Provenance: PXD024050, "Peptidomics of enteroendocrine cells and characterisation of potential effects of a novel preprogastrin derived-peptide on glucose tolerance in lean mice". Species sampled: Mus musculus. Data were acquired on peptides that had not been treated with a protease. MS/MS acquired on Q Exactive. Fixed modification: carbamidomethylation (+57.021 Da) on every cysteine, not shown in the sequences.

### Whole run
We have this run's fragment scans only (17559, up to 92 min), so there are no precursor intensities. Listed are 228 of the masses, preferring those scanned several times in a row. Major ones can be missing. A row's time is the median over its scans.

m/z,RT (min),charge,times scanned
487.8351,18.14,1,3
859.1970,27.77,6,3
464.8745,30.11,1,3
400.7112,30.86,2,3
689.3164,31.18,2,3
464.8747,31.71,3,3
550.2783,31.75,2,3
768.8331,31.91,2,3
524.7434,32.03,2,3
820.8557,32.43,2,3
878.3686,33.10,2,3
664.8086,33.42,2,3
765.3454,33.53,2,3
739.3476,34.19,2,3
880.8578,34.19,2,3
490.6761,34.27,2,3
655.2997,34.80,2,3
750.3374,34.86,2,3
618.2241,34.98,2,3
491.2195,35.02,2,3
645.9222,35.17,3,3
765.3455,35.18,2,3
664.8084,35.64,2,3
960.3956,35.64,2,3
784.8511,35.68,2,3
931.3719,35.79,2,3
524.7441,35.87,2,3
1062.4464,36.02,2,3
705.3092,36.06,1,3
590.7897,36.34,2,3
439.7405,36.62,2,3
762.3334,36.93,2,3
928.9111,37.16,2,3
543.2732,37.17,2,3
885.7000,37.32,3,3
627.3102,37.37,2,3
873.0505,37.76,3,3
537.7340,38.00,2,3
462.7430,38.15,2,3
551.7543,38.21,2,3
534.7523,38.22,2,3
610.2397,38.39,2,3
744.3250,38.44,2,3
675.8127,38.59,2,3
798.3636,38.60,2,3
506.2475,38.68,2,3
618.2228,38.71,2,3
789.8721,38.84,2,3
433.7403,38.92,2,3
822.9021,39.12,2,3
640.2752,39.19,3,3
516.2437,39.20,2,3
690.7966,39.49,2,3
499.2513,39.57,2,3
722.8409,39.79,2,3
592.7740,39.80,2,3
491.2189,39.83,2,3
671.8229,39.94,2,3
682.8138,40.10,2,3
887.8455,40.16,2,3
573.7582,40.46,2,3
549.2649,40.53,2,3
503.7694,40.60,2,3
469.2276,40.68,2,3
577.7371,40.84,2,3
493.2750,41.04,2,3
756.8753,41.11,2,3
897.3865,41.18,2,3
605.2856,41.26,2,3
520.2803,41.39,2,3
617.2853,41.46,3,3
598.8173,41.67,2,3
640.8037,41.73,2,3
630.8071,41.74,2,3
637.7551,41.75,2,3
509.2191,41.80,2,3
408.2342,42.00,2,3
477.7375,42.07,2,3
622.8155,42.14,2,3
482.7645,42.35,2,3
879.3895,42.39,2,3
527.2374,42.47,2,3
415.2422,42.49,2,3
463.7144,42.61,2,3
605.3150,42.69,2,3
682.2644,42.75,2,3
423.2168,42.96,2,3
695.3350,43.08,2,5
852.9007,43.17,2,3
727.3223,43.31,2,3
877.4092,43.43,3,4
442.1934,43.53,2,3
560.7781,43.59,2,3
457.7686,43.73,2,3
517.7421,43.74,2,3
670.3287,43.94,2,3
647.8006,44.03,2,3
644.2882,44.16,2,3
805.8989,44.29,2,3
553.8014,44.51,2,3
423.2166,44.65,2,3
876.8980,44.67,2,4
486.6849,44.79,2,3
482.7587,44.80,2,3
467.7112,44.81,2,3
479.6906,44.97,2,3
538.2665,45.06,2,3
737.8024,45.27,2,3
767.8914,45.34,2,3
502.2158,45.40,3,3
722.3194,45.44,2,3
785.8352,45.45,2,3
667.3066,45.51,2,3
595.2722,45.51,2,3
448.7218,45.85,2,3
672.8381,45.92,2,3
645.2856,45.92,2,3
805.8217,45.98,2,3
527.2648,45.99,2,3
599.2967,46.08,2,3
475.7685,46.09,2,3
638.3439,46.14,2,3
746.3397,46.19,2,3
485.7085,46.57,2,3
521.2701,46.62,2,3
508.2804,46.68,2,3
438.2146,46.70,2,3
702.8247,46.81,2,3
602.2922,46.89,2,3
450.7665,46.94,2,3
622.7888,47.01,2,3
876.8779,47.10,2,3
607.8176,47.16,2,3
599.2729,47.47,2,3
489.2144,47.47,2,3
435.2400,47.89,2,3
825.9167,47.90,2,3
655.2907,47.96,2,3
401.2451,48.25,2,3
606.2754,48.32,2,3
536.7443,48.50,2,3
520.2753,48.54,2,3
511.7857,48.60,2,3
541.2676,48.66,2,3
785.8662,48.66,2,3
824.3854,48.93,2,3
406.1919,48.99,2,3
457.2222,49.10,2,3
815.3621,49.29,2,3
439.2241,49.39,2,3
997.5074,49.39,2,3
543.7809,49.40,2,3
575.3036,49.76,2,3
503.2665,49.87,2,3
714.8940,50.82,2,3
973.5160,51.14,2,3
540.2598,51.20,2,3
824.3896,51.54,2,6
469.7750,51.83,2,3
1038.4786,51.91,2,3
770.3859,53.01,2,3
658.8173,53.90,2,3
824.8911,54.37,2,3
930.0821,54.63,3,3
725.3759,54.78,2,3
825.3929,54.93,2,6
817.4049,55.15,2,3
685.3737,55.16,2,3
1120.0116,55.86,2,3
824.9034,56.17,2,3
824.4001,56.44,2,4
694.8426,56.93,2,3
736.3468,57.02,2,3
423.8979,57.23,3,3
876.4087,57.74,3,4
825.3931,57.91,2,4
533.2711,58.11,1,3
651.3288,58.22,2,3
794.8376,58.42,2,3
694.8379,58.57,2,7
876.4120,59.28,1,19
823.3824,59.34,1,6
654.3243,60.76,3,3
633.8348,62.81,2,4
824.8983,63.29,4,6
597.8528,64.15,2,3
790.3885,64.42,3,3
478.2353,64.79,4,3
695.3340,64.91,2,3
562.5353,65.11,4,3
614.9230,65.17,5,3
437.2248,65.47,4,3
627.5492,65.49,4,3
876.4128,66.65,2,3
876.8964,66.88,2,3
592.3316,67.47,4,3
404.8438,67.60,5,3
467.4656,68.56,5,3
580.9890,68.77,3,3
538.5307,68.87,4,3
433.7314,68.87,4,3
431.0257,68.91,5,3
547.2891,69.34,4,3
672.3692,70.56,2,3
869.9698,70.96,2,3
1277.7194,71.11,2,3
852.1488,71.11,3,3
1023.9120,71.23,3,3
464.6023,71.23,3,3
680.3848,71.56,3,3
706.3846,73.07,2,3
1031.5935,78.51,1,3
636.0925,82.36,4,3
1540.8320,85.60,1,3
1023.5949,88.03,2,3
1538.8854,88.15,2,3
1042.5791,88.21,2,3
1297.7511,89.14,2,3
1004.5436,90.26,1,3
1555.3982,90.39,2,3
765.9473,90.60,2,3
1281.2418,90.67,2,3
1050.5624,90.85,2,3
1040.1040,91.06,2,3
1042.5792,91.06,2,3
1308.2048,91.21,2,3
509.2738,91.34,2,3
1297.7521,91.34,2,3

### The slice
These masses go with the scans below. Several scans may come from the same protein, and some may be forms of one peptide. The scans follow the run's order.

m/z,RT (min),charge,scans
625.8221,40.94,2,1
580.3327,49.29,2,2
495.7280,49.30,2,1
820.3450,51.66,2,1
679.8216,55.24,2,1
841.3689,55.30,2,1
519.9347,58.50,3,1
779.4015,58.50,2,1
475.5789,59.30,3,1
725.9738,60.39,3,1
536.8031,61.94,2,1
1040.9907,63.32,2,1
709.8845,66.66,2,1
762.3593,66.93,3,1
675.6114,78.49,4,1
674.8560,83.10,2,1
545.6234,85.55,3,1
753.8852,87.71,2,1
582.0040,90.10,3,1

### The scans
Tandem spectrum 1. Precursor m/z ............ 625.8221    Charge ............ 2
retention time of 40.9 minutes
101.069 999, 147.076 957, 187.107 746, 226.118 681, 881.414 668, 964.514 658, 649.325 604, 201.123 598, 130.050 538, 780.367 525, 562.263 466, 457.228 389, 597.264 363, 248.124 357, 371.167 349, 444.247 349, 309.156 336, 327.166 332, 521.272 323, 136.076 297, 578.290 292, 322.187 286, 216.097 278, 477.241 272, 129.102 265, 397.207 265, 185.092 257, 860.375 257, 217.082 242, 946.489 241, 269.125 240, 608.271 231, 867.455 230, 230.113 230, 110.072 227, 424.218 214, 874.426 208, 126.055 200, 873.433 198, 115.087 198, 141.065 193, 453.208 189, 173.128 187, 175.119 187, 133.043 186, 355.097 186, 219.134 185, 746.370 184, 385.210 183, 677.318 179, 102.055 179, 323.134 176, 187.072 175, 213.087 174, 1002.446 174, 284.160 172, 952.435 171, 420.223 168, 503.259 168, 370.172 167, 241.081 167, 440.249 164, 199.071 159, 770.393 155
Assignments:
  219.134 y2 +TV
  444.247 y4 +PQ
  770.393 y7 +PQT
  867.455 y8 +P
  964.514 y9 +P
  578.290 b6
  201.123 y2-18
  946.489 y9-18
  141.065 b2-18
  269.125 b3-18
  101.069 imm(Q)
Peptide matches:
* ASQPPPQTPQTV | 99%

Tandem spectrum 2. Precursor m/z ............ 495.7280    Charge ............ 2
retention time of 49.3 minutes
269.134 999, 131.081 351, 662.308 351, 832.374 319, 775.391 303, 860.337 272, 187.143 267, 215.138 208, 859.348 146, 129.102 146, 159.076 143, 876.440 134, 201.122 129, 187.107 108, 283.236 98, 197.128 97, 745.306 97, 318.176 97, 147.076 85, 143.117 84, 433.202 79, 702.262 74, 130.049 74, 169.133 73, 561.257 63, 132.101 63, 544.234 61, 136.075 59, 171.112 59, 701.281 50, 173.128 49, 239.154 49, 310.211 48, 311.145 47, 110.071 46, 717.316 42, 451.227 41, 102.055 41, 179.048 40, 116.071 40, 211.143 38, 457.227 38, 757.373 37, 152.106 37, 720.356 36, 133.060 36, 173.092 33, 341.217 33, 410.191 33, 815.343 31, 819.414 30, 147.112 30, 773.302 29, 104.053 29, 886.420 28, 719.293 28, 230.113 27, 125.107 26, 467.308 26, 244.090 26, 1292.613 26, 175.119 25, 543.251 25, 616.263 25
Assignments:
  132.101 y1 +I
  832.374 y7
  159.076 b2 +SA
  616.263 b6
  745.306 b7 +E
  859.348 b8 +N
  815.343 y7-17
  131.081 a2
  717.316 a7
  102.055 imm(E)
Peptide matches:
* SAGDREENI | 90%

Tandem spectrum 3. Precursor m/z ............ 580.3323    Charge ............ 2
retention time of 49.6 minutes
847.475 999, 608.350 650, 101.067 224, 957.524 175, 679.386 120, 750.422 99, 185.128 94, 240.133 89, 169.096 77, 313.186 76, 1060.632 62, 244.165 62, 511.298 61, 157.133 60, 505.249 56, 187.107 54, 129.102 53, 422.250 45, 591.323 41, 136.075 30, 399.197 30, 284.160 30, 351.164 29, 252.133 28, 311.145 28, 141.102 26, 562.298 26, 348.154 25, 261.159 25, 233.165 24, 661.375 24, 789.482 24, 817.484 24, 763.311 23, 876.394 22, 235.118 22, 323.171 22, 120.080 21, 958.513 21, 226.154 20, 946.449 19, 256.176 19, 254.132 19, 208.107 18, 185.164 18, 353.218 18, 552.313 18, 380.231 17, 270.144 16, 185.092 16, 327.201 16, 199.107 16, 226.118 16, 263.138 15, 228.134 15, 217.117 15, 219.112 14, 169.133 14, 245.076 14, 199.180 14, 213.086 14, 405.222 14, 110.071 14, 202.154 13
Assignments:
  187.107 y2 +PA
  511.298 y5 +PAR
  608.350 y6 +P
  679.386 y7 +A
  750.422 y8 +A
  847.475 y9 +P
  185.128 b2 +IA
  313.186 b3 +Q
  552.313 b6 +PAA
  169.096 y2-18
  591.323 y6-17
  958.513 y10-17
  157.133 a2
  226.118 internal-QP
  240.133 internal-PAA
  422.250 internal-PPAR
Peptide matches:
* IAQPAAPPARPA | 99%

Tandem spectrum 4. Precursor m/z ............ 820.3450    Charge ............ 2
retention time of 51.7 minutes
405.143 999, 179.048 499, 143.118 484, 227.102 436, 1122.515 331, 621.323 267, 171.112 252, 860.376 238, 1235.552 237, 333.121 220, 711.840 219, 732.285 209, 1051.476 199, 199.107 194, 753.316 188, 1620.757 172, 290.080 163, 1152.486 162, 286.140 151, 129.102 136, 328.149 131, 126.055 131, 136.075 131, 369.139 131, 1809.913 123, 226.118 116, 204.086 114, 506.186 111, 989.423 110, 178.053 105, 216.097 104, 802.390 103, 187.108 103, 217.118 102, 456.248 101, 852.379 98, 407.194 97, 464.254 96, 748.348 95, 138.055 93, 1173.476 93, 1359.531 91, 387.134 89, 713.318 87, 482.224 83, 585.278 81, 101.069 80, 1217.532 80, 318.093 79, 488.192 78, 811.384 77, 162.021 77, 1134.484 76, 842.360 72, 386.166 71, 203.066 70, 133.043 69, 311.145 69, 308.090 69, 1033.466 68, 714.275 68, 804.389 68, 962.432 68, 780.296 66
Assignments:
  179.048 y1 +C
  308.090 y2 +E
  405.143 y3 +P
  506.186 y4 +T
  732.285 y6 +PE
  860.376 y7 +K
  989.423 y8 +E
  1152.486 y9 +Y
  171.112 b2 +GI
  286.140 b3 +D
  780.296 b7
  1134.484 b10 +KPE
  290.080 y2-18
  387.134 y3-18
  714.275 y6-18
  1217.532 b11-18
  143.118 a2
  199.107 internal-TP
  203.066 internal-DS
  227.102 internal-PE
  318.093 internal-DSD
  328.149 internal-PET
  456.248 internal-KPET
  133.043 imm(C(cam))
  136.075 imm(Y)
Peptide matches:
* GIDSDYEKPETPEC | 99%

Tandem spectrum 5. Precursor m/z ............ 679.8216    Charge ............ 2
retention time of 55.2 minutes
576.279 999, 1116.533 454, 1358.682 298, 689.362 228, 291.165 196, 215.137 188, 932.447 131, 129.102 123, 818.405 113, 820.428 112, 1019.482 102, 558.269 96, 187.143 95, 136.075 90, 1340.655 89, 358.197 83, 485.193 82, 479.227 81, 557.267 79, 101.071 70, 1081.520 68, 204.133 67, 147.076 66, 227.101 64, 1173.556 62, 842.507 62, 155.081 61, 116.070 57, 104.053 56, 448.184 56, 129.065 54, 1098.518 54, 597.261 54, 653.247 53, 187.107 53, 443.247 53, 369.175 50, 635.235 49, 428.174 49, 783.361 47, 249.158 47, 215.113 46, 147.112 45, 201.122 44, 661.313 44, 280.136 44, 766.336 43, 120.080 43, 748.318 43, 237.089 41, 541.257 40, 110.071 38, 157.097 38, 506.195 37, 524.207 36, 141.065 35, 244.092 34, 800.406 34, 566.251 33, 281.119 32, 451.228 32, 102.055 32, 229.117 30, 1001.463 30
Assignments:
  147.112 y1 +K
  204.133 y2 +G
  291.165 y3 +S
  479.227 y5 +GM
  576.279 y6 +P
  689.362 y7 +L
  818.405 y8 +E
  932.447 y9 +N
  1019.482 y10 +S
  1116.533 y11 +P
  1173.556 y12 +G
  129.065 b2 +GA
  783.361 b9
  129.102 y1-18
  187.107 y2-17
  558.269 y6-18
  1001.463 y10-18
  1098.518 y11-18
  524.207 b7-17
  653.247 b8-17
  766.336 b9-17
  101.071 a2
  155.081 internal-GP
  244.092 internal-NE
  428.174 internal-PSNE
  541.257 internal-PSNEL
  102.055 imm(E)
  104.053 imm(M)
Peptide matches:
* GAGGPSNELPGMSGK | 99%

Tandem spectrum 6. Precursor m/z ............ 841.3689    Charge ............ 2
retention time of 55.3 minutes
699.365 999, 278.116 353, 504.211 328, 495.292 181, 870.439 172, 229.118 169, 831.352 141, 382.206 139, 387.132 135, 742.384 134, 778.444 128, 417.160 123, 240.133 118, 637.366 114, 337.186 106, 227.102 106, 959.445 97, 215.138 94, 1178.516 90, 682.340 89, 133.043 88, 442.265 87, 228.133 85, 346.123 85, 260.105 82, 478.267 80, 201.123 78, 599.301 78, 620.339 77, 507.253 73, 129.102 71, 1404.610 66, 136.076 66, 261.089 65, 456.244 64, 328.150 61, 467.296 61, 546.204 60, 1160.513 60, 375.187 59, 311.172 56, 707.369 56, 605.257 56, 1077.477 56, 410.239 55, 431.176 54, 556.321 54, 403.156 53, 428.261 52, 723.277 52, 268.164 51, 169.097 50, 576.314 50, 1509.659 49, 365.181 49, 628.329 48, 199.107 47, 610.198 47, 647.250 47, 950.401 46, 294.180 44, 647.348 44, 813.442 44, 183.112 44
Assignments:
  278.116 y2 +CV
  504.211 y4 +PE
  605.257 y5 +T
  831.352 y7 +PE
  959.445 y8 +K
  229.118 b2 +ID
  431.176 b4 +SD
  723.277 b6 +YE
  1077.477 b9 +KPE
  1178.516 b10 +T
  1404.610 b12 +PE
  260.105 y2-18
  1160.513 b10-18
  201.123 a2
  328.150 internal-PET
  387.132 internal-PEC
  456.244 internal-KPET
  133.043 imm(C(cam))
  136.076 imm(Y)
Peptide matches:
* IDSDYEKPETPECV | 99%

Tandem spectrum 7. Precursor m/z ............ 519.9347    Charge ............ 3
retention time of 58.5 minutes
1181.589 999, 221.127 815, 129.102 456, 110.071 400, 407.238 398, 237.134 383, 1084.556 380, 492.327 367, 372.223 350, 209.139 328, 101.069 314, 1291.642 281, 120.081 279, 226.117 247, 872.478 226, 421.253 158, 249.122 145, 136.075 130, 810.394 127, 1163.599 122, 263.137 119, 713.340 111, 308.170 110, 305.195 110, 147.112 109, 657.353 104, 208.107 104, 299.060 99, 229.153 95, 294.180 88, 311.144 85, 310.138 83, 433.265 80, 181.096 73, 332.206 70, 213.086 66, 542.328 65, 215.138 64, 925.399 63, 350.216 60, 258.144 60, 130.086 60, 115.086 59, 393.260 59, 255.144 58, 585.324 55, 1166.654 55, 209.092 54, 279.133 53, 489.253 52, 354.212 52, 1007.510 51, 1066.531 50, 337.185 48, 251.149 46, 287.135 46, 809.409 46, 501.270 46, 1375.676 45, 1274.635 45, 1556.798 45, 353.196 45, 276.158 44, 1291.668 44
Assignments:
  147.112 y1 +K
  372.223 y3 +PQ
  542.328 y5 +GL
  657.353 y6 +D
  872.478 y8 +SK
  1084.556 y10 +PD
  249.122 b2 +TF
  129.102 y1-18
  130.086 y1-17
  258.144 y2-17
  354.212 y3-18
  1163.599 y11-18
  1291.668 y12-18
  221.127 a2
  310.138 internal-PPD
  120.081 imm(F)
Peptide matches:
* TFQPPDSKDGLPQK | 99%

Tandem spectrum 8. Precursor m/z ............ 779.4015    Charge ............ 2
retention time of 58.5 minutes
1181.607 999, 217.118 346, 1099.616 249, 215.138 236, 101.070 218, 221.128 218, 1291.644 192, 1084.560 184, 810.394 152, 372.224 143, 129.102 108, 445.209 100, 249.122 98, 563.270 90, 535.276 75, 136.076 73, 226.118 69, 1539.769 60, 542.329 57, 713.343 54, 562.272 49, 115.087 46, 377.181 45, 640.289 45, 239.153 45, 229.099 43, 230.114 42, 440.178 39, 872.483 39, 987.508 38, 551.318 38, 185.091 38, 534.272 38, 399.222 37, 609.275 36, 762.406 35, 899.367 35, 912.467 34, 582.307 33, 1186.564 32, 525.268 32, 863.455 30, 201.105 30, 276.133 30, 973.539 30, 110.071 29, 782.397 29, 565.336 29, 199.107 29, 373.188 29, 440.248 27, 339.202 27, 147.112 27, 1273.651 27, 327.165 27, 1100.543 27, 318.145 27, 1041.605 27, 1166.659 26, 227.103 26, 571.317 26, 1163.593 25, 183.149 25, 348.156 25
Same neutral mass as scan 7, in a different charge state and at about the same time. Shared peaks include scan 7's b2, y1, y3, y5, y8 and y10.
Assignments:
  147.112 y1 +K
  372.224 y3 +PQ
  542.329 y5 +GL
  872.483 y8 +SKD
  987.508 y9 +D
  1084.560 y10 +P
  1181.607 y11 +P
  249.122 b2 +TF
  377.181 b3 +Q
  1186.564 b11
  129.102 y1-18
  534.272 y10-17^2+
  1163.593 y11-18
  582.307 y11-18^2+
  221.128 a2
  226.118 internal-QP
  276.133 internal-FQ
  339.202 internal-LPQ
  373.188 internal-FQP
  525.268 internal-PPDSK
  640.289 internal-PPDSKD
  101.070 imm(Q)
Peptide matches:
* TFQPPDSKDGLPQK | 99%

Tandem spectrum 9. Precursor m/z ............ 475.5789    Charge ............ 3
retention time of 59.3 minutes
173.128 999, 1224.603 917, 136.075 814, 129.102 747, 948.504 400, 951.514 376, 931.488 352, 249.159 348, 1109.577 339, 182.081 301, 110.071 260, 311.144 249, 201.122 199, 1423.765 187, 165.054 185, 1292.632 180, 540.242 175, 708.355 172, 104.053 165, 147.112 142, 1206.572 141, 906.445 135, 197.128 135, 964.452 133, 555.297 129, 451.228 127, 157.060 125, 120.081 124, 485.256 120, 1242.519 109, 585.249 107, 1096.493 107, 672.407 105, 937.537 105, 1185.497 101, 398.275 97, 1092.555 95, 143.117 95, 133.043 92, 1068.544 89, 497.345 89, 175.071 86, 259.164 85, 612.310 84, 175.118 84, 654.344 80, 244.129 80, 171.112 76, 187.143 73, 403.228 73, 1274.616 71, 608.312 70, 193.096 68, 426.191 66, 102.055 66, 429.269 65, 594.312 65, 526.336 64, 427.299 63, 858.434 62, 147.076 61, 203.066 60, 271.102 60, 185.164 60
Assignments:
  147.112 y1 +K
  937.537 y8
  1109.577 y10 +GD
  555.297 y10^2+
  1224.603 y11 +D
  201.122 b2 +SL
  129.102 y1-18
  244.129 y2-17
  1092.555 y10-17
  173.128 a2
  110.071 imm(H)
Peptide matches:
* SLDGDNVRHGLNK | 90%

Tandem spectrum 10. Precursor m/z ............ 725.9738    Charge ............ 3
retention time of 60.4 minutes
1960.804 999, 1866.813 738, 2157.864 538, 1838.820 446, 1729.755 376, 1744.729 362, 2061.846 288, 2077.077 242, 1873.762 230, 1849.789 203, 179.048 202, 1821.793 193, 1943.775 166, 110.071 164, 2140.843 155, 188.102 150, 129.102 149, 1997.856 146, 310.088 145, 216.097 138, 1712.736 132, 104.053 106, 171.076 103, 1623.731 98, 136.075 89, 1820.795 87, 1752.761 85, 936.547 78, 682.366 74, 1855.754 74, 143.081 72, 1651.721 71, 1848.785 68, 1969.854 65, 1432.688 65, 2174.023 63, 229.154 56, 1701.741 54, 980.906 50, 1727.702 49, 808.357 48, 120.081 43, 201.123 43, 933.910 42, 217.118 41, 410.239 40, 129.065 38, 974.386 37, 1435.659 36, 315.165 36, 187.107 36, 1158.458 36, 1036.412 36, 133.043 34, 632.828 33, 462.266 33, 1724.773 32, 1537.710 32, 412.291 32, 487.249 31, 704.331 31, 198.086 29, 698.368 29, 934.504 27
Assignments:
  179.048 y1 +C
  310.088 y2 +M
  974.386 y7
  1744.729 y14
  1873.762 y15 +E
  1960.804 y16 +S
  980.906 y16^2+
  2061.846 y17 +T
  216.097 b2 +NT
  808.357 b14^2+
  1729.755 b15 +N
  1866.813 b16 +H
  933.910 b16^2+
  1997.856 b17 +M
  1727.702 y14-17
  1855.754 y15-18
  1943.775 y16-17
  198.086 b2-18
  1712.736 b15-17
  1849.789 b16-17
  188.102 a2
  1838.820 a16
  1969.854 a17
  104.053 imm(M)
  110.071 imm(H)
  133.043 imm(C(cam))
Peptide matches:
* NTSEGGRWGQEQRENHMC | 99%

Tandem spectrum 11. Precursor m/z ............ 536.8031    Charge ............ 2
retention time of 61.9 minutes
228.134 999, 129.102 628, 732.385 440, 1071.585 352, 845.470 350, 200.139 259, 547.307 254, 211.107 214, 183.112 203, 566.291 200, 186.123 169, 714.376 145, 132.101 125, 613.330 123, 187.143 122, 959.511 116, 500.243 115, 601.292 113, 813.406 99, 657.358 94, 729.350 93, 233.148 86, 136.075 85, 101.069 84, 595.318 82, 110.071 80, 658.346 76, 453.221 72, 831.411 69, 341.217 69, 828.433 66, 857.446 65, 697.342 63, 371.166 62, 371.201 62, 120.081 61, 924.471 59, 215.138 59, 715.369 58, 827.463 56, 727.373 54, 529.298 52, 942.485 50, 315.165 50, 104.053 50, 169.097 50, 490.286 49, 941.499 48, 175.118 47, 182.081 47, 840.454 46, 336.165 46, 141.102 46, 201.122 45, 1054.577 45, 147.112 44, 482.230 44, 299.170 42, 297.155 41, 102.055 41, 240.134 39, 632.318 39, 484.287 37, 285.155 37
Assignments:
  132.101 y1 +L
  233.148 y2 +T
  490.286 y4 +KE
  547.307 y5 +G
  732.385 y7 +GQ
  845.470 y8 +L
  959.511 y9 +N
  228.134 b2 +IN
  341.217 b3 +L
  840.454 b8
  941.499 b9 +T
  215.138 y2-18
  529.298 y5-18
  657.358 y6-18
  714.376 y7-18
  827.463 y8-18
  942.485 y9-17
  211.107 b2-17
  566.291 b6-17
  924.471 b9-17
  200.139 a2
  186.123 internal-GK
  285.155 internal-NLG
  297.155 internal-GKE-18
  299.170 internal-LGQ
  315.165 internal-GKE
  371.201 internal-GQGK
  102.055 imm(E)
Peptide matches:
* INLGQGKETL | 98%

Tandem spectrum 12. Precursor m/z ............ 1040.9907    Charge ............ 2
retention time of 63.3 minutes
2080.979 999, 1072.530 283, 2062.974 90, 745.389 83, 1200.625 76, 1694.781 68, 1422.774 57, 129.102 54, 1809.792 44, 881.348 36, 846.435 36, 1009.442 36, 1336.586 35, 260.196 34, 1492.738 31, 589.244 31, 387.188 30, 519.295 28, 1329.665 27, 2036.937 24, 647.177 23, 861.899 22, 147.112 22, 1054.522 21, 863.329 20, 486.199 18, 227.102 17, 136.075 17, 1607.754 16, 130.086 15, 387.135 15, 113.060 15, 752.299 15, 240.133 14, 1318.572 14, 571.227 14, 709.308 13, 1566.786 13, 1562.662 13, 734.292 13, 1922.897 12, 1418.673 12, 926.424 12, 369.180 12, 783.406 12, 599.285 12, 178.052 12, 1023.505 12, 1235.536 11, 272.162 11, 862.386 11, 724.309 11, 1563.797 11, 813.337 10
Assignments:
  147.112 y1 +K
  260.196 y2 +L
  519.295 y4 +CV
  745.389 y6 +PE
  846.435 y7 +T
  1072.530 y9 +PE
  1200.625 y10 +K
  1329.665 y11 +E
  1492.738 y12 +Y
  1607.754 y13 +D
  1694.781 y14 +S
  1922.897 y16 +ID
  272.162 b3 +TGI
  387.188 b4 +D
  589.244 b6 +SD
  752.299 b7 +Y
  881.348 b8 +E
  1009.442 b9 +K
  1235.536 b11 +PE
  1336.586 b12 +T
  129.102 y1-18
  130.086 y1-17
  1054.522 y9-18
  734.292 b7-18
  1318.572 b12-18
  724.309 a7
  227.102 internal-PE
  387.135 internal-PEC
  486.199 internal-PECV
  599.285 internal-PECVL
  136.075 imm(Y)
Peptide matches:
* TGIDSDYEKPETPECVLK | 99%

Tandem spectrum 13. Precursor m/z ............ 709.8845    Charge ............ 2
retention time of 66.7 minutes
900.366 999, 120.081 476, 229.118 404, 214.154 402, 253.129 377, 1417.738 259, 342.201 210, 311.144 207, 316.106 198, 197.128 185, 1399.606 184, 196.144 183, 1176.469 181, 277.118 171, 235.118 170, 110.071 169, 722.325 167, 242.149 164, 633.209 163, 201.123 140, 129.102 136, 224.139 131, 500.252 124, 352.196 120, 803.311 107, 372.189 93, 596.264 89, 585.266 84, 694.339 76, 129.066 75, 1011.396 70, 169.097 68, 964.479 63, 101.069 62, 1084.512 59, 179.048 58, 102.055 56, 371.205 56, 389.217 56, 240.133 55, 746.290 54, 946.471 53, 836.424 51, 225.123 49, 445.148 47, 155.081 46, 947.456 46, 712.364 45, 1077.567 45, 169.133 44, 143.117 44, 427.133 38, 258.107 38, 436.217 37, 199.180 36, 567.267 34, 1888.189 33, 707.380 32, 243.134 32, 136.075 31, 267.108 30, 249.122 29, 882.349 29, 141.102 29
Assignments:
  253.129 y2 +PH
  352.196 y3 +V
  707.380 y6 +QNI
  836.424 y7 +E
  964.479 y8 +Q
  1077.567 y9 +L
  229.118 b2 +VE
  342.201 b3 +L
  235.118 y2-18
  946.471 y8-18
  947.456 y8-17
  201.123 a2
  101.069 imm(Q)
  102.055 imm(E)
  110.071 imm(H)
Peptide matches:
* VELLQEQNIVPH | 99%
Likely co-fragmented peptide: QIFEPGLGMEHC (2+, m/z 709.31): y1 179.048, b2 242.149, y2 316.106, b3 389.217, y3 445.148, y5 633.209, y6 746.290, y7 803.311, y8 900.366

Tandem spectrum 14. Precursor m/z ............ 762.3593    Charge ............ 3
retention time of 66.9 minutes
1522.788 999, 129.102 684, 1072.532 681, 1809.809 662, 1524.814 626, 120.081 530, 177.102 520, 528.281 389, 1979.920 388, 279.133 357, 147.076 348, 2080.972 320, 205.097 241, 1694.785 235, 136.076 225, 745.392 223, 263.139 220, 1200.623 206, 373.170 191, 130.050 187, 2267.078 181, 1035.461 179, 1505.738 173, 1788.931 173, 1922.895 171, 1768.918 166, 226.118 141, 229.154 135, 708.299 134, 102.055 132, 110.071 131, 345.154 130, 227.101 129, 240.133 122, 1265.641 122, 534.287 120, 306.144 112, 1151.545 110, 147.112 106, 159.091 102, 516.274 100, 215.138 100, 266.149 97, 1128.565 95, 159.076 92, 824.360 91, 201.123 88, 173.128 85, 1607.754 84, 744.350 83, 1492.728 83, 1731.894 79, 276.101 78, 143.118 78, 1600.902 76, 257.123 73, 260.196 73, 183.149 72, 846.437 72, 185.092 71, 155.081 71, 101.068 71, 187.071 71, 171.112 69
Relative to scan 12, this peptide measures about 204.09 Da heavier. Shared peaks include scan 12's y6, y7, y9, y10, y12, y13, y14 and y16.
Assignments:
  147.112 y1 +K
  260.196 y2 +L
  745.392 y6
  846.437 y7 +T
  1072.532 y9 +PE
  1200.623 y10 +K
  1492.728 y12 +YE
  1607.754 y13 +D
  1694.785 y14 +S
  1809.809 y15 +D
  1922.895 y16 +I
  1979.920 y17 +G
  2080.972 y18 +T
  205.097 b2 +GF
  306.144 b3 +T
  129.102 y1-18
  345.154 b4-18
  177.102 a2
  373.170 internal-GIDS
  102.055 imm(E)
  120.081 imm(F)
  136.076 imm(Y)
Peptide matches:
* GFTGIDSDYEKPETPECVLK | 99%

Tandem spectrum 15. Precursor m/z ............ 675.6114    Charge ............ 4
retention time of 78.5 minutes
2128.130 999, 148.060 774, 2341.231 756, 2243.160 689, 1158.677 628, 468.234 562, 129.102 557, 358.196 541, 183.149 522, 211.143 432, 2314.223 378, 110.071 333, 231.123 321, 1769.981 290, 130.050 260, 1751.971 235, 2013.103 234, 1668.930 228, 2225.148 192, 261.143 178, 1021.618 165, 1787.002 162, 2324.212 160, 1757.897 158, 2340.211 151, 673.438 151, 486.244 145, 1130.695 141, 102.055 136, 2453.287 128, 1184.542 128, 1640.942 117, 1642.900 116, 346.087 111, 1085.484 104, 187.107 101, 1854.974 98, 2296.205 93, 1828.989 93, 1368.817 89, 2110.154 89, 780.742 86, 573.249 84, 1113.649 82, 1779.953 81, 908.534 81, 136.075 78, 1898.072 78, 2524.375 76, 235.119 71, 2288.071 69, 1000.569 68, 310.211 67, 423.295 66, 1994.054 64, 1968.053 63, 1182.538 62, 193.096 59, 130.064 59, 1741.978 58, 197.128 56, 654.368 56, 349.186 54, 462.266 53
Assignments:
  148.060 y1 +E
  261.143 y2 +L
  358.196 y3 +P
  349.186 b3 +GYK
  486.244 b4 +H
  908.534 b8
  1021.618 b9 +L
  1158.677 b10 +H
  1368.817 b12 +PL
  1668.930 b15 +GGW
  1769.981 b16 +T
  1898.072 b17 +K
  2013.103 b18 +D
  2128.130 b19 +D
  2243.160 b20 +D
  130.050 y1-18
  468.234 b4-18
  1751.971 b16-18
  2225.148 b20-18
  2324.212 b21-18
  193.096 a2
  1640.942 a15
  1741.978 a16
  183.149 internal-PL-28
  197.128 internal-PV
  211.143 internal-PL
  235.119 internal-HP
  310.211 internal-PVL
  346.087 internal-DDD
  423.295 internal-PVLL
  673.438 internal-PVLLLH
  102.055 imm(E)
  110.071 imm(H)
  136.075 imm(Y)
Peptide matches:
* GYKHPVLLLHPLGGWTKDDDVPLE | 99%

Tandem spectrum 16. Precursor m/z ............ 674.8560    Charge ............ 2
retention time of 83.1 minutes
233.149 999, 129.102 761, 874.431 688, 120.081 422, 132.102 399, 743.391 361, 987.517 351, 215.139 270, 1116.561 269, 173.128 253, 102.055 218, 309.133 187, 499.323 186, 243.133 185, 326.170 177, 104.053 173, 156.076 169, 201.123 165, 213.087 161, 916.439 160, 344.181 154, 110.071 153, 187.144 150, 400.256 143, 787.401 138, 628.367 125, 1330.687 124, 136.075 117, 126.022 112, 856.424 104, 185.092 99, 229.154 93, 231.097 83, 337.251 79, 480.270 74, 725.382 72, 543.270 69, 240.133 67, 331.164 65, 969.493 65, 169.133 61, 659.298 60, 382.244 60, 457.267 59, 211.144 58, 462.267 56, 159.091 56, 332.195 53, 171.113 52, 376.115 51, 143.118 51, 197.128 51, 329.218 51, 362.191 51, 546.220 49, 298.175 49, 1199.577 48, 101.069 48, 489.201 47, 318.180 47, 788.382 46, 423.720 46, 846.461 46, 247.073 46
Assignments:
  132.102 y1 +L
  233.149 y2 +T
  362.191 y3 +E
  201.123 b2 +SL
  329.218 b3 +K
  400.256 b4 +A
  499.323 b5 +V
  628.367 b6 +E
  743.391 b7 +D
  874.431 b8 +M
  987.517 b9 +L
  1116.561 b10 +E
  215.139 y2-18
  344.181 y3-18
  457.267 y4-18
  382.244 b4-18
  725.382 b7-18
  856.424 b8-18
  173.128 a2
  143.118 internal-AV-28
  171.113 internal-AV
  213.087 internal-ET-18
  231.097 internal-ET
  243.133 internal-LE
  247.073 internal-DM
  376.115 internal-EDM
  489.201 internal-EDML
  102.055 imm(E)
  104.053 imm(M)
Peptide matches:
* SLKAVEDMLETL | 99%

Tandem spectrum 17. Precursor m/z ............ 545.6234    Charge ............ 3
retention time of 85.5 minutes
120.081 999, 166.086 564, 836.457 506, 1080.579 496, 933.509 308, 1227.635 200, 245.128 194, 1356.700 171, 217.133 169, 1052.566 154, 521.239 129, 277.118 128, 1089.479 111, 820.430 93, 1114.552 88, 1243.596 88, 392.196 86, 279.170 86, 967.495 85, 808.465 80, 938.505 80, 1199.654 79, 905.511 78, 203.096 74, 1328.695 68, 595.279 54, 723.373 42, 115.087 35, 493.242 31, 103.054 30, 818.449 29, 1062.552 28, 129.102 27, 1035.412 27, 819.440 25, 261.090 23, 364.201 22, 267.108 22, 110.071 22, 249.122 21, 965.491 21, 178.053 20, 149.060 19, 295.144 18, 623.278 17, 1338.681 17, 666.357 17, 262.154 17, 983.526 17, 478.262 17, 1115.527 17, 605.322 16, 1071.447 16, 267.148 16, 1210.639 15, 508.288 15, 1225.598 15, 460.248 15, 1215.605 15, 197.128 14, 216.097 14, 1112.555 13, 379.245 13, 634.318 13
Assignments:
  166.086 y1 +F
  279.170 y2 +I
  379.245 b3 +KIH
  508.288 b4 +E
  666.357 b6 +SA
  723.373 b7 +G
  836.457 b8 +L
  933.509 b9 +P
  1080.579 b10 +F
  1227.635 b11 +F
  1356.700 b12 +E
  818.449 b8-18
  819.440 b8-17
  1210.639 b11-17
  605.322 b11-18^2+
  1338.681 b12-18
  808.465 a8
  1199.654 a11
  1328.695 a12
  216.097 internal-SAG
  217.133 internal-PF-28
  245.128 internal-PF
  249.122 internal-FE-28
  267.108 internal-HE
  267.148 internal-FF-28
  277.118 internal-FE
  295.144 internal-FF
  392.196 internal-PFF
  521.239 internal-PFFE
  634.318 internal-PFFEI
  110.071 imm(H)
  120.081 imm(F)
Peptide matches:
* KIHESAGLPFFEIF | 99%

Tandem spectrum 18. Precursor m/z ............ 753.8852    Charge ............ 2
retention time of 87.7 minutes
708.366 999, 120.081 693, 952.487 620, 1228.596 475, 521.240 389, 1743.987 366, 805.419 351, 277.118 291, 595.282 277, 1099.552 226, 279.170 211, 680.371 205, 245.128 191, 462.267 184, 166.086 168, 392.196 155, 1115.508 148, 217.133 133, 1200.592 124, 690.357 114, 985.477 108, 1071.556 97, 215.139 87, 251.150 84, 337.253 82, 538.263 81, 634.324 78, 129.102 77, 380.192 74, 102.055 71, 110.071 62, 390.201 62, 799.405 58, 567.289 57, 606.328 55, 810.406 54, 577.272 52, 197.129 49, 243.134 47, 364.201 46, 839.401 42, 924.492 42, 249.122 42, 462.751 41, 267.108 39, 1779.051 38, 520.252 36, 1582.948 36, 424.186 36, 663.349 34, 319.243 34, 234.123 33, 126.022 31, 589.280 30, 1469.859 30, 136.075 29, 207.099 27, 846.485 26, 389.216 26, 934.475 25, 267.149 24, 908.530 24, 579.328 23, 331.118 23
Compared with scan 17, this peptide measures about 128.09 Da lighter. Shared peaks include scan 17's y1 and y2. Shifted by that mass: that scan's b3 to 251.150 (b2 here), b4 to 380.192 (b3 here), b6 to 538.263 (b5 here), b7 to 595.282 (b6 here), b8 to 708.366 (b7 here).
Assignments:
  166.086 y1 +F
  279.170 y2 +I
  799.405 y6
  251.150 b2 +IH
  380.192 b3 +E
  538.263 b5 +SA
  595.282 b6 +G
  708.366 b7 +L
  805.419 b8 +P
  952.487 b9 +F
  1099.552 b10 +F
  1228.596 b11 +E
  390.201 y3-18
  520.252 b5-18
  577.272 b6-18
  690.357 b7-18
  934.475 b9-18
  567.289 a6
  680.371 a7
  924.492 a9
  1071.556 a10
  215.139 internal-EI-28
  217.133 internal-PF-28
  243.134 internal-EI
  245.128 internal-PF
  249.122 internal-FE-28
  267.108 internal-HE
  277.118 internal-FE
  392.196 internal-PFF
  424.186 internal-FFE
  521.240 internal-PFFE
  634.324 internal-PFFEI
  102.055 imm(E)
  110.071 imm(H)
  120.081 imm(F)
Peptide matches:
* IHESAGLPFFEIF | 99%

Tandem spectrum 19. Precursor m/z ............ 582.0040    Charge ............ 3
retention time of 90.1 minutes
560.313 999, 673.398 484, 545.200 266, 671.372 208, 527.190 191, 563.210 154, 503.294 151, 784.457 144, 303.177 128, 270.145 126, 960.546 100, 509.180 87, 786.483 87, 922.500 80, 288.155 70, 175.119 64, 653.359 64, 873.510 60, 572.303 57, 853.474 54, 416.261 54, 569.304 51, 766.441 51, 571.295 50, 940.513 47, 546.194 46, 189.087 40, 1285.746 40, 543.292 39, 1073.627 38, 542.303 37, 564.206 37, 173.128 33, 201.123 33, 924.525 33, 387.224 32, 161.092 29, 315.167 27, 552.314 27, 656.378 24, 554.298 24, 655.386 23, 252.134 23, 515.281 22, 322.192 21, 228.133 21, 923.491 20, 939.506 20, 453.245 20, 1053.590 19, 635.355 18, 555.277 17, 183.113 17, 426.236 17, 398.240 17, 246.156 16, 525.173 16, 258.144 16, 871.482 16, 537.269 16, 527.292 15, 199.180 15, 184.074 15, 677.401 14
Assignments:
  175.119 y1 +R
  246.156 y2 +A
  303.177 y3 +G
  416.261 y4 +L
  503.294 y5 +S
  560.313 y6 +G
  673.398 y7 +L
  786.483 y8 +L
  873.510 y9 +S
  960.546 y10 +S
  1073.627 y11 +L
  189.087 b2 +TS
  288.155 b3 +V
  387.224 b4 +V
  515.281 b5 +Q
  572.303 b6 +G
  671.372 b7 +V
  784.457 b8 +L
  871.482 b9 +S
  542.303 y6-18
  543.292 y6-17
  655.386 y7-18
  656.378 y7-17
  270.145 b3-18
  554.298 b6-18
  555.277 b6-17
  653.359 b7-18
  766.441 b8-18
  853.474 b9-18
  940.513 b10-18
  1053.590 b11-18
  161.092 a2
  173.128 internal-LS-28
  183.113 internal-LS-18
  201.123 internal-LS
  228.133 internal-VQ
  258.144 internal-LGS
  315.167 internal-GSLG
  398.240 internal-QGVL
Peptide matches:
* TSVVQGVLSSLLGSLGAR | 99%

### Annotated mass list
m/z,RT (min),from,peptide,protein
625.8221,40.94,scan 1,ASQPPPQTPQTV,Bag6
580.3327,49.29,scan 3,IAQPAAPPARPA,Synpo2
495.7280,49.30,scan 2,SAGDREENI,Papss2
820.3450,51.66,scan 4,GIDSDYEKPETPEC,Papss2
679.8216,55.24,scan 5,GAGGPSNELPGMSGK,Synpo2
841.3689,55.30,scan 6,IDSDYEKPETPECV,Papss2
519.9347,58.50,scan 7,TFQPPDSKDGLPQK,Synpo2
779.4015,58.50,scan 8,TFQPPDSKDGLPQK,Synpo2
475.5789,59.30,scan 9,SLDGDNVRHGLNK,Papss2
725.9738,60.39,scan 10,NTSEGGRWGQEQRENHMC,Lgals2
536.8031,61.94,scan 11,INLGQGKETL,Lgals2
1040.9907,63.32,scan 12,TGIDSDYEKPETPECVLK,Papss2
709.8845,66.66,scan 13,VELLQEQNIVPH,Papss2
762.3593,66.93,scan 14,GFTGIDSDYEKPETPECVLK,Papss2
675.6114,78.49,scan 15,GYKHPVLLLHPLGGWTKDDDVPLE,Papss2
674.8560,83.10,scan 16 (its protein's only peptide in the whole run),SLKAVEDMLETL,Emc2 (rests on one peptide)
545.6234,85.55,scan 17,KIHESAGLPFFEIF,Papss2
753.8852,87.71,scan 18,IHESAGLPFFEIF,Papss2
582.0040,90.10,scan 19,TSVVQGVLSSLLGSLGAR,Bag6

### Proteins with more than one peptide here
- Scans 1 and 19: 2 peptides of Large proline-rich protein BAG6 (Bag6, Q9Z1R2). These scans cover residues 193-204 and 724-741 of its 1154 residues.
- Scans 2, 4, 6, 9, 12, 13, 14, 15, 17 and 18: 10 peptides of Bifunctional 3'-phosphoadenosine 5'-phosphosulfate synthase 2 (Papss2, O88428). These scans cover residues 76-88, 93-101, 135-148, 175-194, 208-219 and 439-462 of its 621 residues.
- Scans 3, 5, 7 and 8: 3 peptides of Synaptopodin-2 (Synpo2, Q91YE8). These scans cover residues 801-812, 850-864 and 971-984 of its 1087 residues.
- Scans 10 and 11: 2 peptides of Galectin-2 (Lgals2, Q9CQW5). These scans cover residues 33-42 and 58-75 of its 130 residues.